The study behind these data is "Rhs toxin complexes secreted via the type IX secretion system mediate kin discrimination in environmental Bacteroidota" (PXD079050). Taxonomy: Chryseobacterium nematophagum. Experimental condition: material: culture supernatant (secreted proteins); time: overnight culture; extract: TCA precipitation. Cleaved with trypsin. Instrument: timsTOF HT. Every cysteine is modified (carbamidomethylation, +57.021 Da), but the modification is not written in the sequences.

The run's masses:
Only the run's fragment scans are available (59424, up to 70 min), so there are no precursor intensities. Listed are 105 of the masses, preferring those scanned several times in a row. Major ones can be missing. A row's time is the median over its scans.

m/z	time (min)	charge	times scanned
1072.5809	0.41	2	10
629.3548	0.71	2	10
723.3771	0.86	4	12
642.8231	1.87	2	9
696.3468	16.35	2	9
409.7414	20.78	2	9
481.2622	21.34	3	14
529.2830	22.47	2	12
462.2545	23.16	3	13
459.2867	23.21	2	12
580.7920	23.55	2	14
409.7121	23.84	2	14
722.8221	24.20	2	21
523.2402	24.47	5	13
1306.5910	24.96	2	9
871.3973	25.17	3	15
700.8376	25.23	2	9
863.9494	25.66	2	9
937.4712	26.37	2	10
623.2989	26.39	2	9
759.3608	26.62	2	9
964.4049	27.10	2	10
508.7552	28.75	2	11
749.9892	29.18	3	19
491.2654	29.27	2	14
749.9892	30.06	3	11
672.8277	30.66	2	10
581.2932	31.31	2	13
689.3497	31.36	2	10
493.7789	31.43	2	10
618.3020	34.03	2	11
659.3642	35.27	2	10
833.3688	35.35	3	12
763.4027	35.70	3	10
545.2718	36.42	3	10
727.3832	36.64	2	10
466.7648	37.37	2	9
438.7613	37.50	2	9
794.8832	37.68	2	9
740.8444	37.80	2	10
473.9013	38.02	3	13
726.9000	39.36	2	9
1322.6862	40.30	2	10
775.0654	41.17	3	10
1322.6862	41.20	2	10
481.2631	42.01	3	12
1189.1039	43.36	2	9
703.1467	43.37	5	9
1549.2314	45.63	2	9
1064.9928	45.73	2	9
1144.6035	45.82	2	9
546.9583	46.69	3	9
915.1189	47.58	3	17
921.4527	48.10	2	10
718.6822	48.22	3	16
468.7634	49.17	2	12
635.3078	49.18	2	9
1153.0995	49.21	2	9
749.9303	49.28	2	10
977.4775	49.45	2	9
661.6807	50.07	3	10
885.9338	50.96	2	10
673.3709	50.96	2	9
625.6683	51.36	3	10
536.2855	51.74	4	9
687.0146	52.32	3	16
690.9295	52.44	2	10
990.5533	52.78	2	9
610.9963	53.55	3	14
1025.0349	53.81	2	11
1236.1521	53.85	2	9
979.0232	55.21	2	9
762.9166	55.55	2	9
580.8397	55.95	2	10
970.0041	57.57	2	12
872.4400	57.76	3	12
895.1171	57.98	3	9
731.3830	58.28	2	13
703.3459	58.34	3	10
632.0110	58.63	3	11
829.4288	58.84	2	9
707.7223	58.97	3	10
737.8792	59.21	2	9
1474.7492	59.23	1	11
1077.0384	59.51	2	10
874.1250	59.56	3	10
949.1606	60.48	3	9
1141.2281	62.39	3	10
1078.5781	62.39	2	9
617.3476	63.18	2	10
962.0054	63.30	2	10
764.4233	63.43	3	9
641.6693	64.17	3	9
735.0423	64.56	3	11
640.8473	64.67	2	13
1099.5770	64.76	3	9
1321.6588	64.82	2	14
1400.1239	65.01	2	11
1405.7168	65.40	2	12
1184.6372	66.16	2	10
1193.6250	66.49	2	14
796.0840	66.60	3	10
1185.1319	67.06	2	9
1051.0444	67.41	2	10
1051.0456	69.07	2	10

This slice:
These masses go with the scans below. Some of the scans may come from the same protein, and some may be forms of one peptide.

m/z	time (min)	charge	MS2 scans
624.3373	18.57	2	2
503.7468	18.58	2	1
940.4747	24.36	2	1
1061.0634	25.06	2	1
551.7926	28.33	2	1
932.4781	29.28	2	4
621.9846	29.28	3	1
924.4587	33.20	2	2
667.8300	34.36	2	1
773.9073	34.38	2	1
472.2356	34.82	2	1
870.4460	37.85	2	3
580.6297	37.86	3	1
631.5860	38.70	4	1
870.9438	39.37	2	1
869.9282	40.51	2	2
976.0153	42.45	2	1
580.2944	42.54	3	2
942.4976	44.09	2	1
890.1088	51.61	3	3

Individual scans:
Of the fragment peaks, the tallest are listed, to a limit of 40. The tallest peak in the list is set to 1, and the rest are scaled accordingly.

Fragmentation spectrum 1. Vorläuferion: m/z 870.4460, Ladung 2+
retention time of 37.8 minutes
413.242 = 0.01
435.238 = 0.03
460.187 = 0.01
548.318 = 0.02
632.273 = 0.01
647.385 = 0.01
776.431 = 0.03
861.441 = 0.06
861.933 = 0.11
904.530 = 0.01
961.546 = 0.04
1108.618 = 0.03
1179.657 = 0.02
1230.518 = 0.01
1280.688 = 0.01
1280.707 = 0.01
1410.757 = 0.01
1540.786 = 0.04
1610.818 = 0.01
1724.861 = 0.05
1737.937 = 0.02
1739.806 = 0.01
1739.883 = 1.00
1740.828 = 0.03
Peptide call: QAMETAFGKEVLPYR
Estimated confidence: secure, 99%
Other possibilities: none close
Source protein: Dipeptidase (D1632_11860, A0A3M7L6U5)
Assigned peaks:
* 1739.883 = precursor
* 861.933 = precursor-NH3 2+
* 861.441 = precursor-H2O 2+
* 961.546 = y8
* 1540.786 = y13
* 1108.618 = y9
* 776.431 = y6
* 435.238 = y3
* 1179.657 = y10
* 548.318 = y4
* 1280.707 = y11
* 632.273 = b6
* 904.530 = y7
* 460.187 = b4
* 647.385 = y5

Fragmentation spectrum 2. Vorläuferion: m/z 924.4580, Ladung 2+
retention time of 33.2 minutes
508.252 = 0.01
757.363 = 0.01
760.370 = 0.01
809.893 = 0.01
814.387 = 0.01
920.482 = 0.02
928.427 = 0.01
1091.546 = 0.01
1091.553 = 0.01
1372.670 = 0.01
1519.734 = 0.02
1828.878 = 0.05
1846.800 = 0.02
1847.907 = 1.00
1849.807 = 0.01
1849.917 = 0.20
Peptide call: TQVFSGHGNPTTIGFER
Estimated confidence: probable, 90%
Other possibilities: none close
Source protein: MBL fold metallo-hydrolase (D1632_16375, A0A3M7L7I0)
Assigned peaks:
* 1847.907 = precursor
* 1519.734 = y14
* 920.482 = y8
* 928.427 = b9
* 508.252 = y4
* 1372.670 = y13
* 809.893 = y15 2+
* 760.370 = y14 2+
* 1091.546 = y10
* 814.387 = b8
* 757.363 = b7

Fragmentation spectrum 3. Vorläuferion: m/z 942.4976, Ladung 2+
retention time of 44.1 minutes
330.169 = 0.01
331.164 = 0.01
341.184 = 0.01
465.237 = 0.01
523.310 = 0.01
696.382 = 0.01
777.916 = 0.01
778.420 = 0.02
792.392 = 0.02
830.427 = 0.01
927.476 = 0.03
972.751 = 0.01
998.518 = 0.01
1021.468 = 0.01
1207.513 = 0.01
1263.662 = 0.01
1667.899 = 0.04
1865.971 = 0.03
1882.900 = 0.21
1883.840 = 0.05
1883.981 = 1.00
Peptide call: TDLYKGNYEQLIEGIK
Estimated confidence: probable, 90%
Other possibilities: none close
Source protein: MBL fold metallo-hydrolase (D1632_16375, A0A3M7L7I0)
Assigned peaks:
* 1883.981 = precursor
* 1667.899 = y14
* 778.420 = y13 2+ isotope
* 792.392 = b7
* 696.382 = y12 2+
* 777.916 = y13 2+
* 1263.662 = y11
* 330.169 = b3

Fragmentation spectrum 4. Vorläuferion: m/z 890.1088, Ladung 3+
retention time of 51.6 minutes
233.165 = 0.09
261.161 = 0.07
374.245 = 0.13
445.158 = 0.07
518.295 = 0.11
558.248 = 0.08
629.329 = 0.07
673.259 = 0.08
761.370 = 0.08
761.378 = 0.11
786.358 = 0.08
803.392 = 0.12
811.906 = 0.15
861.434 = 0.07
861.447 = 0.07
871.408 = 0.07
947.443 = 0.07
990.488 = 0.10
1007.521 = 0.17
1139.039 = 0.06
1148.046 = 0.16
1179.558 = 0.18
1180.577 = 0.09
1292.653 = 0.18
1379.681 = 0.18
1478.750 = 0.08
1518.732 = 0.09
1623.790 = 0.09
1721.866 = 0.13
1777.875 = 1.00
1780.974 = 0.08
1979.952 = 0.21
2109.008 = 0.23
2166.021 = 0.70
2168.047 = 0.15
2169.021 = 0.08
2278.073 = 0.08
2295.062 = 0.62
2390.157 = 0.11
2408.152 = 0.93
Peptide call: FILEGEEEVGSVSLGDFVNENKEK
Estimated confidence: secure, 99%
Other possibilities: none close
Source protein: Dipeptidase (D1632_11860, A0A3M7L6U5)
Assigned peaks:
* 2408.152 = y22
* 2166.021 = y20
* 2295.062 = y21
* 2109.008 = y19
* 1979.952 = y18
* 1292.653 = y11
* 1179.558 = y10
* 1379.681 = y12
* 1007.521 = y8
* 1148.046 = y21 2+
* 811.906 = y15 2+
* 1721.866 = y16
* 374.245 = b3
* 803.392 = y15-NH3 2+
* 2390.157 = y22-H2O
* 761.378 = y6
* 518.295 = y4
* 990.488 = y18 2+
* 233.165 = a2
* 1478.750 = y13
* 2278.073 = y21-NH3
* 861.434 = y16 2+
* 947.443 = b8
* 629.329 = y5-H2O
* 261.161 = b2
* 445.158 = internal-EGEE
* 1139.039 = y21-H2O 2+

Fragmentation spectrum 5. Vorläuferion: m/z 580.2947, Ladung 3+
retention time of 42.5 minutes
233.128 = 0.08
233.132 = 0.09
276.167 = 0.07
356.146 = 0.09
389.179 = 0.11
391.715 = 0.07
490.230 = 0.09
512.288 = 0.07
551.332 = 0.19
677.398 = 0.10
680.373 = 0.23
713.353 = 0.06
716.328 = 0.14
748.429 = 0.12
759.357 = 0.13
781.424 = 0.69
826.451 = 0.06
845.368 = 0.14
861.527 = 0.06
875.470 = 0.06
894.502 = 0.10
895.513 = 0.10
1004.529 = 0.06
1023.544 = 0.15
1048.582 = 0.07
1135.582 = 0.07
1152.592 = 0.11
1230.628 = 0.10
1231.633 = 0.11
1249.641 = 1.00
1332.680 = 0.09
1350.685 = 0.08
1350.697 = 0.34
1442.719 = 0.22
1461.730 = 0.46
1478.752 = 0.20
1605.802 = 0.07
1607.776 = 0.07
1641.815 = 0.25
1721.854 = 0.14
Peptide call: PYQTPEEITEKFTR
Estimated confidence: secure, 99%
Other possibilities: none close
Source protein: Dipeptidase (D1632_11860, A0A3M7L6U5)
Assigned peaks:
* 1249.641 = y10
* 781.424 = y6
* 1461.730 = y12-NH3
* 1641.815 = y13
* 680.373 = y5
* 1478.752 = y12
* 551.332 = y4
* 1023.544 = y8
* 845.368 = b7
* 716.328 = b6
* 1231.633 = y10-H2O
* 389.179 = b3
* 1152.592 = y9
* 895.513 = y7 isotope
* 894.502 = y7
* 1332.680 = y11-H2O
* 356.146 = internal-PEE
* 490.230 = b4
* 233.128 = a2
* 1350.685 = y11
* 276.167 = y2

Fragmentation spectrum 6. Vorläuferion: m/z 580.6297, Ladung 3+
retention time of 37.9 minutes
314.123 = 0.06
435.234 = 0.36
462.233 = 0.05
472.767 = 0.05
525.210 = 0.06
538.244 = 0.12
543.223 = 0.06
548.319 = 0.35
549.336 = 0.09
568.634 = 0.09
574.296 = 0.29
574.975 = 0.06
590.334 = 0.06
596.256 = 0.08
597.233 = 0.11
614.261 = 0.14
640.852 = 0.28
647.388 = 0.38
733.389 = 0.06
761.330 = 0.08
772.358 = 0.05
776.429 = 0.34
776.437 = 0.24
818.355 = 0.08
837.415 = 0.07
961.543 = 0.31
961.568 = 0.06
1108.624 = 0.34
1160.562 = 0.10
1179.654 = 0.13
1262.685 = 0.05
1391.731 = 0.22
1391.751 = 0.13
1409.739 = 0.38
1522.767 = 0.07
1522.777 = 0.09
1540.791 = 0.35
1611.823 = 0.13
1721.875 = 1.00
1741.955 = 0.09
Same neutral mass as scan 1, at another charge and at about the same time. The peaks in common include that scan's y3, y4, y5, y6, y8, y9, y10 and y13.
Peptide call: QAMETAFGKEVLPYR
Estimated confidence: secure, 99%
Other possibilities: none close
Source protein: Dipeptidase (D1632_11860, A0A3M7L6U5)
Assigned peaks:
* 647.388 = y5
* 1409.739 = y12
* 435.234 = y3
* 548.319 = y4
* 1540.791 = y13
* 776.429 = y6
* 1108.624 = y9
* 961.543 = y8
* 640.852 = y11 2+
* 1391.731 = y12-H2O
* 614.261 = b6-H2O
* 1179.654 = y10
* 1611.823 = y14
* 538.244 = b10-H2O 2+
* 1522.777 = y13-H2O
* 761.330 = b7-H2O
* 818.355 = b8-H2O
* 590.334 = y10 2+
* 543.223 = b5-H2O
* 462.233 = internal-FGKE
* 472.767 = y8-NH3 2+
* 1262.685 = y11-H2O

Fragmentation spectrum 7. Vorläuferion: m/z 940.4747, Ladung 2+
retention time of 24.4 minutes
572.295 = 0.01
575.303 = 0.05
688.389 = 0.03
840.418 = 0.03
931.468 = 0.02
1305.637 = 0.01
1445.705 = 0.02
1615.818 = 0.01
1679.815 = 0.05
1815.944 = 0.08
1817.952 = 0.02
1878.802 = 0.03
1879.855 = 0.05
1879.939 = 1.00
Peptide call: VTPHHGGM(ox)PYVLPTETK
Estimated confidence: probable, 90%
Other possibilities: none close
Source protein: Dipeptidase (D1632_11860, A0A3M7L6U5)
Assigned peaks:
* 1879.939 = precursor
* 575.303 = y5
* 1679.815 = y15
* 840.418 = y15 2+
* 688.389 = y6
* 931.468 = precursor-H2O 2+
* 1445.705 = y13
* 1615.818 = y15-CH4SO
* 572.295 = b5
* 1305.637 = b12

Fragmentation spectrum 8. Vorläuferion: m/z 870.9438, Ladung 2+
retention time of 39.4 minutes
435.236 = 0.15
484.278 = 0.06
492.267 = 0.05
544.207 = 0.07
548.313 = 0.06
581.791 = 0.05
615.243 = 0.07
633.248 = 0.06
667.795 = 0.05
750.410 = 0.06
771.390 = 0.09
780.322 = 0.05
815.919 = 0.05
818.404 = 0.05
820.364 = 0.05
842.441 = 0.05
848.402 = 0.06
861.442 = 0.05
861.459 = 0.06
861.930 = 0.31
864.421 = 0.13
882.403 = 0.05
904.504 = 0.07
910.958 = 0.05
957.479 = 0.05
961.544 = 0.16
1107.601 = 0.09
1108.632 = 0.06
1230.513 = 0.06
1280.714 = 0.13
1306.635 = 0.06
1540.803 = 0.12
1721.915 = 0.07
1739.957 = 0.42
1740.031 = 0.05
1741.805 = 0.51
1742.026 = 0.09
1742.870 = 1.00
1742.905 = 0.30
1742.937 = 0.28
Relative to scan 1, the neutral mass is about 1.00 Da heavier. Recurring here: scan 1's y3, y4, y8, y9, y11 and y13.
Peptide call: Q(deam)AMETAFGKEVLPYR
Estimated confidence: uncertain, 60%
Other possibilities: none close
Source protein: Dipeptidase (D1632_11860, A0A3M7L6U5), if the peptide is right
Assigned peaks:
* 861.930 = precursor-H2O 2+
* 961.544 = y8
* 435.236 = y3
* 1280.714 = y11
* 1540.803 = y13
* 544.207 = b5-H2O
* 615.243 = b6-H2O
* 633.248 = b6
* 548.313 = y4
* 1306.635 = b12
* 1108.632 = y9
* 780.322 = b7

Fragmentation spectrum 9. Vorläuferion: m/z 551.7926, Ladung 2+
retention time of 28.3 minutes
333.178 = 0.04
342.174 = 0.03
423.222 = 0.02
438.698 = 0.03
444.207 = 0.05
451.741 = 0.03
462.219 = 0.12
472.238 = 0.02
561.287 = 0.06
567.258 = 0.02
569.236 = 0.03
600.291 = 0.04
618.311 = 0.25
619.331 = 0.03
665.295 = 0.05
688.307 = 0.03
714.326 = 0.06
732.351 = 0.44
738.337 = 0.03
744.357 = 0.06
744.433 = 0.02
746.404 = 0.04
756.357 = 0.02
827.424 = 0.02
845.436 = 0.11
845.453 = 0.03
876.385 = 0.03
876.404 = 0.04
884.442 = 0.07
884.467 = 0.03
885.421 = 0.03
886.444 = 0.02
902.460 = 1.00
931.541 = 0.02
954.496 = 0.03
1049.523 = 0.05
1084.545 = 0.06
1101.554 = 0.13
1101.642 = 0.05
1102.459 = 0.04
Peptide call: SIGLNGVEGEK
Estimated confidence: secure, 99%
Other possibilities: none close
Source protein: Dipeptidase (D1632_11860, A0A3M7L6U5)
Assigned peaks:
* 902.460 = y9
* 732.351 = y7
* 618.311 = y6
* 462.219 = y4
* 845.436 = y8
* 884.442 = y9-H2O
* 561.287 = y5
* 444.207 = y4-H2O
* 333.178 = y3
* 600.291 = y6-H2O
* 885.421 = y9-NH3
* 342.174 = internal-GLNG
* 827.424 = b9
* 423.222 = y8 2+

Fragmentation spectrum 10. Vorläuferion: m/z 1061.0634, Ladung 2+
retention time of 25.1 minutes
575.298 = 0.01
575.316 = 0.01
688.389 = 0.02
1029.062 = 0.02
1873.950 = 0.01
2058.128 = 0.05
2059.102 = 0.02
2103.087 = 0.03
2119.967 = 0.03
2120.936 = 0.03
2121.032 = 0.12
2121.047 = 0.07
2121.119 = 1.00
Peptide call: IKVTPHHGGM(ox)PYVLPTETK
Estimated confidence: uncertain, 60%
Other possibilities: none close
Source protein: Dipeptidase (D1632_11860, A0A3M7L6U5), if the peptide is right
Assigned peaks:
* 2121.119 = precursor
* 1029.062 = precursor-CH4SO 2+
* 688.389 = y6
* 1873.950 = b17
* 575.298 = y5

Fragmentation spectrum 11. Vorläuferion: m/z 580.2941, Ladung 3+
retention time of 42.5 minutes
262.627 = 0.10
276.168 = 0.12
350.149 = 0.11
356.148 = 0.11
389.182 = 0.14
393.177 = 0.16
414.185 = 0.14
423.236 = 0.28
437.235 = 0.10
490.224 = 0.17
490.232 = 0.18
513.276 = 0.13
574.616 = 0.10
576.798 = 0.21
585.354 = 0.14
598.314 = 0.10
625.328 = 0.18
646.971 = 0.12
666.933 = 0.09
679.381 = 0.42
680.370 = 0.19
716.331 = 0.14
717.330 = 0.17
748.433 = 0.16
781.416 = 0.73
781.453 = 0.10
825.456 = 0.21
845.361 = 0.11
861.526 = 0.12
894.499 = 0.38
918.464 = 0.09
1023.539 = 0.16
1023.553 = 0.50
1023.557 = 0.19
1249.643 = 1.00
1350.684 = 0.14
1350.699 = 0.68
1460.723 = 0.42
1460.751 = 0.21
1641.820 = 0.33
Same precursor as scan 5 and at about the same time. Recurring here: scan 5's y2, y5, y6, y7, y8, y10, y11 and y13.
Peptide call: PYQTPEEITEKFTR
Estimated confidence: secure, 99%
Other possibilities: none close
Source protein: Dipeptidase (D1632_11860, A0A3M7L6U5)
Assigned peaks:
* 1249.643 = y10
* 781.416 = y6
* 1023.553 = y8
* 894.499 = y7
* 1641.820 = y13
* 423.236 = y3
* 576.798 = y9 2+
* 1460.751 = y12-H2O
* 680.370 = y5
* 625.328 = y10 2+
* 490.232 = b4
* 393.177 = internal-YQT
* 716.331 = b6
* 1350.684 = y11
* 389.182 = b3
* 276.168 = y2
* 356.148 = internal-PEE
* 845.361 = b7
* 574.616 = precursor-NH3 3+

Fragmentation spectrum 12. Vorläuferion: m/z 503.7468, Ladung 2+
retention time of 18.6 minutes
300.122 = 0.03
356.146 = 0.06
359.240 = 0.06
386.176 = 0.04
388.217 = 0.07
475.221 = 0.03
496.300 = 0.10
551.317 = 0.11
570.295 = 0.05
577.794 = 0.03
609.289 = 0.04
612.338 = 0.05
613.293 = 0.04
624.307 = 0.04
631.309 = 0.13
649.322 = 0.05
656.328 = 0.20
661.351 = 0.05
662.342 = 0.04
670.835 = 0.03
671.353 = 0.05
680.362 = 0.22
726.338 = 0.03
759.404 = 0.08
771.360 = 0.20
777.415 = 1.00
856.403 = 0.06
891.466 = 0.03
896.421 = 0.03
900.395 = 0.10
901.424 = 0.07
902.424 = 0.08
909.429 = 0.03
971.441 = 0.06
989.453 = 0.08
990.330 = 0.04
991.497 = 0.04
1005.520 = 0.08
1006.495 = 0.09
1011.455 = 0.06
Peptide call: DNPEEFKK
Estimated confidence: secure, 99%
Other possibilities: none close
Source protein: Dipeptidase (D1632_11860, A0A3M7L6U5)
Assigned peaks:
* 777.415 = y6
* 680.362 = y5
* 631.309 = internal-PEEFK
* 551.317 = y4
* 759.404 = y6-H2O
* 356.146 = internal-PEE
* 662.342 = y5-H2O
* 891.466 = y7

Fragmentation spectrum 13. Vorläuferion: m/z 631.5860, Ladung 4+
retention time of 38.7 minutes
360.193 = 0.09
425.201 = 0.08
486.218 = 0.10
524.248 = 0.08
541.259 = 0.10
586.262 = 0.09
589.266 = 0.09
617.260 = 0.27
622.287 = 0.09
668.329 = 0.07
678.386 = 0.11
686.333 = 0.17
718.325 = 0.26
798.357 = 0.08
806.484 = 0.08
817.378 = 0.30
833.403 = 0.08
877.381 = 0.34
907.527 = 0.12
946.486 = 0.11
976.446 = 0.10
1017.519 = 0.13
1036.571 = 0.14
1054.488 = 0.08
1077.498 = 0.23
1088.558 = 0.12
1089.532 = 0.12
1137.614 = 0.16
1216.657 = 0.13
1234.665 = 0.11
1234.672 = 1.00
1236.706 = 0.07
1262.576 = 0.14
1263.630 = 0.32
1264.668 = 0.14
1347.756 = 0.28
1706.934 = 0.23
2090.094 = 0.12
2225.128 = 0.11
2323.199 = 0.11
Peptide call: VTPHHGGMPYVLPTETKEFLAAK
Estimated confidence: secure, 99%
Other possibilities: none close
Source protein: Dipeptidase (D1632_11860, A0A3M7L6U5)
Assigned peaks:
* 817.378 = b8
* 1347.756 = y12
* 617.260 = internal-PHHGGM
* 1077.498 = b10
* 1706.934 = y15
* 686.333 = b7
* 1137.614 = y10
* 1036.571 = y9
* 1216.657 = y11-H2O
* 907.527 = y8
* 678.386 = y6
* 1234.665 = y11
* 2323.199 = y21
* 360.193 = internal-PYV
* 806.484 = y7
* 668.329 = b7-H2O

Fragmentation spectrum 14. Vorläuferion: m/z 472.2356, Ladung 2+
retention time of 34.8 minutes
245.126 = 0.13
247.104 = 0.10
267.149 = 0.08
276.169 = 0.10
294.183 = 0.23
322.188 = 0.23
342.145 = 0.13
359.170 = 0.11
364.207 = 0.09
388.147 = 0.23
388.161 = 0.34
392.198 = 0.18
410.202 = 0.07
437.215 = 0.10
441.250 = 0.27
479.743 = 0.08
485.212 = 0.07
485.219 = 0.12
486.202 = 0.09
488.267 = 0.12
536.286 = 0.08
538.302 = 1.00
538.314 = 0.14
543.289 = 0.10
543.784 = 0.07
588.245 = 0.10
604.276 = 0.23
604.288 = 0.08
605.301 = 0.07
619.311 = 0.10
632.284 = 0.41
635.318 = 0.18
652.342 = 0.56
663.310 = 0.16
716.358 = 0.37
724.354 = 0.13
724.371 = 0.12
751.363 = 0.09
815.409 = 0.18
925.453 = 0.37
Peptide call: QYNPFFK
Estimated confidence: secure, 99%
Other possibilities: none close
Source protein: MBL fold metallo-hydrolase (D1632_16375, A0A3M7L7I0)
Assigned peaks:
* 538.302 = y4
* 652.342 = y5
* 632.284 = b5-H2O
* 388.161 = b3-H2O
* 441.250 = y3
* 294.183 = y2
* 392.198 = internal-PFF
* 815.409 = y6
* 635.318 = y5-NH3
* 245.126 = internal-PF
* 359.170 = internal-NPF
* 276.169 = y2-H2O
* 486.202 = b4-NH3
* 485.212 = b4-H2O

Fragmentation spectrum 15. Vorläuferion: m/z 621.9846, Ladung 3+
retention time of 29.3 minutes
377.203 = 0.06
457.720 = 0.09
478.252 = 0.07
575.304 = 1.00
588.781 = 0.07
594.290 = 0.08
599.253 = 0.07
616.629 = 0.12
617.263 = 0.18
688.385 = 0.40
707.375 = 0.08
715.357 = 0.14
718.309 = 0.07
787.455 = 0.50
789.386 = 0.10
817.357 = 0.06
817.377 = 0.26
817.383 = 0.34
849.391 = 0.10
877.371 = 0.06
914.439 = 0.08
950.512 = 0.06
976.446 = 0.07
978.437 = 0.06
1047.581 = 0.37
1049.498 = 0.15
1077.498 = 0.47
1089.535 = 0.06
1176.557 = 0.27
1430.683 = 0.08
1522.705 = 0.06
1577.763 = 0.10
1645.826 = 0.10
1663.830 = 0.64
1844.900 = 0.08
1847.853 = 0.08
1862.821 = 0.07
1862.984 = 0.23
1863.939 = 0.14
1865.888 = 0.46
Against scan 7, the neutral mass is about 16.00 Da lighter. Shared peaks include scan 7's y5 and y6. Moved by the same mass: that scan's y15 to 1663.830.
Peptide call: VTPHHGGMPYVLPTETK
Estimated confidence: secure, 99%
Other possibilities: none close
Source protein: Dipeptidase (D1632_11860, A0A3M7L6U5)
Assigned peaks:
* 575.304 = y5
* 1663.830 = y15
* 787.455 = y7
* 1077.498 = b10
* 688.385 = y6
* 1047.581 = y9
* 1176.557 = b11
* 817.377 = b8
* 617.263 = internal-PHHGGM
* 1049.498 = a10
* 715.357 = y13 2+
* 1863.939 = precursor
* 1645.826 = y15-H2O
* 789.386 = a8
* 457.720 = b9 2+
* 914.439 = b9
* 588.781 = b11 2+
* 478.252 = y4
* 950.512 = y8
* 377.203 = y3

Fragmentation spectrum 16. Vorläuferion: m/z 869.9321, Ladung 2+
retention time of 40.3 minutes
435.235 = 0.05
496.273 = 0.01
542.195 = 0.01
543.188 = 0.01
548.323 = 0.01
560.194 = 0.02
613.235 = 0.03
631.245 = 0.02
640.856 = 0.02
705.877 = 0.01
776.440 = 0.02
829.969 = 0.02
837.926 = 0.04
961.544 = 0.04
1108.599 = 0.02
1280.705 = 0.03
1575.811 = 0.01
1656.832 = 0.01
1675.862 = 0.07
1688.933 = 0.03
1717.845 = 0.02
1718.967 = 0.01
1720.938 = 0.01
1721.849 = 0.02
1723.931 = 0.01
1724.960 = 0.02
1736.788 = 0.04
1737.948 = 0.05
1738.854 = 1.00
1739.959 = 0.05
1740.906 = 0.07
Against scan 6, the neutral mass is about 1.02 Da lighter. Shared peaks include that scan's y3, y4, y6, y8, y9 and y11 2+.
Peptide call: (pyro)-QAM(ox)ETAFGKEVLPYR
Estimated confidence: probable, 90%
Other possibilities: none close
Source protein: Dipeptidase (D1632_11860, A0A3M7L6U5)
Assigned peaks:
* 1738.854 = precursor
* 435.235 = y3
* 837.926 = precursor-CH4SO 2+
* 961.544 = y8
* 1280.705 = y11
* 613.235 = b6-H2O
* 631.245 = b6
* 640.856 = y11 2+
* 560.194 = b5
* 776.440 = y6
* 1108.599 = y9
* 548.323 = y4
* 542.195 = b5-H2O

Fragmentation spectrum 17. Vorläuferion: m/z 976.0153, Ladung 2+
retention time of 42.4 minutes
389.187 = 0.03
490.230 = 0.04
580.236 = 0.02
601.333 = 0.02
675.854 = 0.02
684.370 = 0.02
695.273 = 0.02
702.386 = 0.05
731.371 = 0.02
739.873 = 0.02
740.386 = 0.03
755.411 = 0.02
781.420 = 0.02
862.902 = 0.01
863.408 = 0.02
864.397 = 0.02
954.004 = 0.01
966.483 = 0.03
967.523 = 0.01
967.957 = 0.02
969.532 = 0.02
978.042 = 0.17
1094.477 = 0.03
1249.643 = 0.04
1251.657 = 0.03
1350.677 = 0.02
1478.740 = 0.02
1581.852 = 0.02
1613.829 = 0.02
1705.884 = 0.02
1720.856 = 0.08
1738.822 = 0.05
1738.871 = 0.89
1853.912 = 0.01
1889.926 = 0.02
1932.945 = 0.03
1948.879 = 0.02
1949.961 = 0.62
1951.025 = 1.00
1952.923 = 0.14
Against scan 5, the neutral mass is about 212.15 Da heavier. Shared peaks include scan 5's y6, y10, y11 and y12. Moved by the same mass: that scan's b3 to 601.333 (b5 here), b4 to 702.386 (b6 here).
Peptide call: LVPYQTPEEITEKFTR
Estimated confidence: probable, 90%
Other possibilities: none close
Source protein: Dipeptidase (D1632_11860, A0A3M7L6U5)
Assigned peaks:
* 1951.025 = precursor
* 1738.871 = y14
* 1720.856 = y14-H2O
* 702.386 = b6
* 490.230 = internal-PYQT
* 1249.643 = y10
* 601.333 = b5
* 731.371 = y12-NH3 2+
* 781.420 = y6
* 684.370 = b6-H2O
* 1350.677 = y11
* 1478.740 = y12
* 739.873 = y12 2+
* 675.854 = y11 2+

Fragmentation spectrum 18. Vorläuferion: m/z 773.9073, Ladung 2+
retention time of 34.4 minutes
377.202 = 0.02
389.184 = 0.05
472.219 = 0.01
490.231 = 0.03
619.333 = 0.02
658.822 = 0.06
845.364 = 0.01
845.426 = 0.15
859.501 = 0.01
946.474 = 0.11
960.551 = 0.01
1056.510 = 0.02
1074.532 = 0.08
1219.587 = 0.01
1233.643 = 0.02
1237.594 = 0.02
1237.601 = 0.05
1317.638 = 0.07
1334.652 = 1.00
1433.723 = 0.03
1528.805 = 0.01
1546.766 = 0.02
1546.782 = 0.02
Compared with scan 17, this peptide measures about 404.22 Da lighter. Moved by the same mass: scan 17's y6 to 377.202 (y3 here), y10 to 845.426 (y7 here), y11 to 946.474 (y8 here), y12 to 1074.532 (y9 here), y14 to 1334.652 (y11 here).
Peptide call: LVPYQTPEEITEK
Estimated confidence: secure, 99%
Other possibilities: none close
Source protein: Dipeptidase (D1632_11860, A0A3M7L6U5)
Assigned peaks:
* 1334.652 = y11
* 845.426 = y7
* 946.474 = y8
* 1074.532 = y9
* 1317.638 = y11-NH3
* 658.822 = y11-H2O 2+
* 389.184 = internal-PYQ
* 1433.723 = y12
* 490.231 = internal-PYQT
* 1056.510 = y9-H2O
* 377.202 = y3
* 619.333 = y5
* 1237.594 = y10
* 1219.587 = y10-H2O

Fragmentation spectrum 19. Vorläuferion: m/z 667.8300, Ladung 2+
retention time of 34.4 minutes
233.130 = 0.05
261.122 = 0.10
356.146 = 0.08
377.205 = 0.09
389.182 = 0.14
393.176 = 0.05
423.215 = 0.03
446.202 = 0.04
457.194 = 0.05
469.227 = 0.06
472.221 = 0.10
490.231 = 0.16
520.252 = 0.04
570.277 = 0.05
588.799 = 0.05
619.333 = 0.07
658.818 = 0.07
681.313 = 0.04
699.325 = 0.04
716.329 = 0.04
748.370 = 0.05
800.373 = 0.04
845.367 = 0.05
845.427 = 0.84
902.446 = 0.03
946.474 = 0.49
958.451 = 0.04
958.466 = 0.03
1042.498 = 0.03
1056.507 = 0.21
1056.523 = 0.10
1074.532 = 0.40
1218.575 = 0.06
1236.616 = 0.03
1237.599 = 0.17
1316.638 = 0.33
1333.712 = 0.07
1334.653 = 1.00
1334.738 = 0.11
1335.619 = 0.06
Against scan 18, the neutral mass is about 212.15 Da lighter. The peaks in common include scan 18's y3, y5, y7, y8, y9 and y10.
Peptide call: PYQTPEEITEK
Estimated confidence: secure, 99%
Other possibilities: none close
Source protein: Dipeptidase (D1632_11860, A0A3M7L6U5)
Assigned peaks:
* 1334.653 = precursor
* 845.427 = y7
* 946.474 = y8
* 1074.532 = y9
* 1237.599 = y10
* 490.231 = b4
* 389.182 = b3
* 1056.523 = y9-H2O
* 472.221 = b4-H2O
* 261.122 = b2
* 377.205 = y3
* 356.146 = internal-PEE
* 658.818 = precursor-H2O 2+
* 619.333 = y5
* 469.227 = internal-PEEI
* 457.194 = internal-TPEE
* 748.370 = y6
* 233.130 = a2
* 570.277 = internal-PEEIT
* 845.367 = b7
* 393.176 = internal-YQT
* 699.325 = internal-PEEITE
* 958.451 = b8
* 716.329 = b6
* 423.215 = y7 2+

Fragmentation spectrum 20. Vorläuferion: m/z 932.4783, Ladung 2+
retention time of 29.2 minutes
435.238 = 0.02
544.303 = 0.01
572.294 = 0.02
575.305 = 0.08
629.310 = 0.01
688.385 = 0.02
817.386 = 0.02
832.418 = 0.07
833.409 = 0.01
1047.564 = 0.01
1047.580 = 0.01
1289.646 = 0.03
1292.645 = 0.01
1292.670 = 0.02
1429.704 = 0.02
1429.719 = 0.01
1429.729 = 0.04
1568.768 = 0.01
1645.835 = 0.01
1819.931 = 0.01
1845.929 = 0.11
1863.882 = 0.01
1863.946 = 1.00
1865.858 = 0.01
The same neutral mass as scan 15, in a different charge state and at about the same time. Recurring here: scan 15's b8, y5, y6 and y9.
Peptide call: VTPHHGGMPYVLPTETK
Estimated confidence: probable, 90%
Other possibilities: none close
Source protein: Dipeptidase (D1632_11860, A0A3M7L6U5)
Assigned peaks:
* 1863.946 = precursor
* 575.305 = y5
* 832.418 = y15 2+
* 1289.646 = b12
* 817.386 = b8
* 572.294 = b5
* 435.238 = b4
* 688.385 = y6
* 1429.719 = y13
* 1047.564 = y9
* 1645.835 = y15-H2O
* 544.303 = a5
* 629.310 = b6
* 1292.645 = y12

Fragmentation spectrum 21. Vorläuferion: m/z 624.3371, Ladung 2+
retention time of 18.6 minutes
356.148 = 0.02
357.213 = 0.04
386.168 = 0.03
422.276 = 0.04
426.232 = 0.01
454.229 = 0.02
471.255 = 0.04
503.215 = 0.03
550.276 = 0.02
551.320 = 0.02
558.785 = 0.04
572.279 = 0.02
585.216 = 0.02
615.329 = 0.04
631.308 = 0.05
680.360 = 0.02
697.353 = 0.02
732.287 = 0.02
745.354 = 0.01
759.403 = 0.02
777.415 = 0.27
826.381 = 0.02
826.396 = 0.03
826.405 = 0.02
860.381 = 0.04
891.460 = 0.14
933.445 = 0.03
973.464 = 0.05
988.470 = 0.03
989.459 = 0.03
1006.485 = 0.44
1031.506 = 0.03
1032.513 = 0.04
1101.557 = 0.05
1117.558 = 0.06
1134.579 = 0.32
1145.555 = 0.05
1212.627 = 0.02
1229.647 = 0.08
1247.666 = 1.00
Against scan 12, this peptide measures about 241.18 Da heavier. Recurring here: that scan's y4, y5, y6 and y7.
Peptide call: LKDNPEEFKK
Estimated confidence: secure, 99%
Other possibilities: none close
Source protein: Dipeptidase (D1632_11860, A0A3M7L6U5)
Assigned peaks:
* 1247.666 = precursor
* 1006.485 = y8
* 1134.579 = y9
* 777.415 = y6
* 891.460 = y7
* 1117.558 = y9-NH3
* 1101.557 = b9
* 631.308 = internal-PEEFK
* 973.464 = b8
* 615.329 = precursor-H2O 2+
* 422.276 = y3
* 558.785 = y9-H2O 2+
* 471.255 = b4
* 357.213 = b3
* 826.396 = b7
* 503.215 = internal-PEEF
* 989.459 = y8-NH3
* 988.470 = y8-H2O
* 551.320 = y4
* 356.148 = internal-PEE
* 454.229 = b4-NH3
* 680.360 = y5
* 759.403 = y6-H2O
* 697.353 = b6

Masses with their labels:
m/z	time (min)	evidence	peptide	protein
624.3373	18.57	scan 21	LKDNPEEFKK	Dipeptidase (A0A3M7L6U5)
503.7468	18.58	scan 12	DNPEEFKK	Dipeptidase (A0A3M7L6U5)
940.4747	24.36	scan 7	VTPHHGGM(ox)PYVLPTETK	Dipeptidase (A0A3M7L6U5)
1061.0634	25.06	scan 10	IKVTPHHGGM(ox)PYVLPTETK (uncertain)	Dipeptidase (A0A3M7L6U5), if the peptide is right
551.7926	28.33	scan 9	SIGLNGVEGEK	Dipeptidase (A0A3M7L6U5)
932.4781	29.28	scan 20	VTPHHGGMPYVLPTETK	Dipeptidase (A0A3M7L6U5)
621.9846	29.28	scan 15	VTPHHGGMPYVLPTETK	Dipeptidase (A0A3M7L6U5)
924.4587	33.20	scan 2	TQVFSGHGNPTTIGFER	MBL fold metallo-hydrolase (A0A3M7L7I0)
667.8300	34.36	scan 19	PYQTPEEITEK	Dipeptidase (A0A3M7L6U5)
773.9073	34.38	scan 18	LVPYQTPEEITEK	Dipeptidase (A0A3M7L6U5)
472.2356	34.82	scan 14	QYNPFFK	MBL fold metallo-hydrolase (A0A3M7L7I0)
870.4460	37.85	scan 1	QAMETAFGKEVLPYR	Dipeptidase (A0A3M7L6U5)
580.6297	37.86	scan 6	QAMETAFGKEVLPYR	Dipeptidase (A0A3M7L6U5)
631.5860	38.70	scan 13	VTPHHGGMPYVLPTETKEFLAAK	Dipeptidase (A0A3M7L6U5)
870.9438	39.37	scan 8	Q(deam)AMETAFGKEVLPYR (uncertain)	Dipeptidase (A0A3M7L6U5), if the peptide is right
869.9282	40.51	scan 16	(pyro)-QAM(ox)ETAFGKEVLPYR	Dipeptidase (A0A3M7L6U5)
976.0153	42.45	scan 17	LVPYQTPEEITEKFTR	Dipeptidase (A0A3M7L6U5)
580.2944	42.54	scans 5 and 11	PYQTPEEITEKFTR	Dipeptidase (A0A3M7L6U5)
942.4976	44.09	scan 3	TDLYKGNYEQLIEGIK	MBL fold metallo-hydrolase (A0A3M7L7I0)
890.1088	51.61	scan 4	FILEGEEEVGSVSLGDFVNENKEK	Dipeptidase (A0A3M7L6U5)

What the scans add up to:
- Scans 1, 4, 5, 6, 7, 9, 11, 12, 13, 15, 16, 17, 18, 19, 20 and 21: 11 peptides of Dipeptidase (D1632_11860, A0A3M7L6U5). These scans cover residues 152-175, 270-290, 334-349 and 363-400 of its 459 residues. Scans 8 and 10 may belong here too.
- Scans 2, 3 and 14: 3 peptides of MBL fold metallo-hydrolase (D1632_16375, A0A3M7L7I0). These scans cover residues 164-179 and 189-212 of its 212 residues.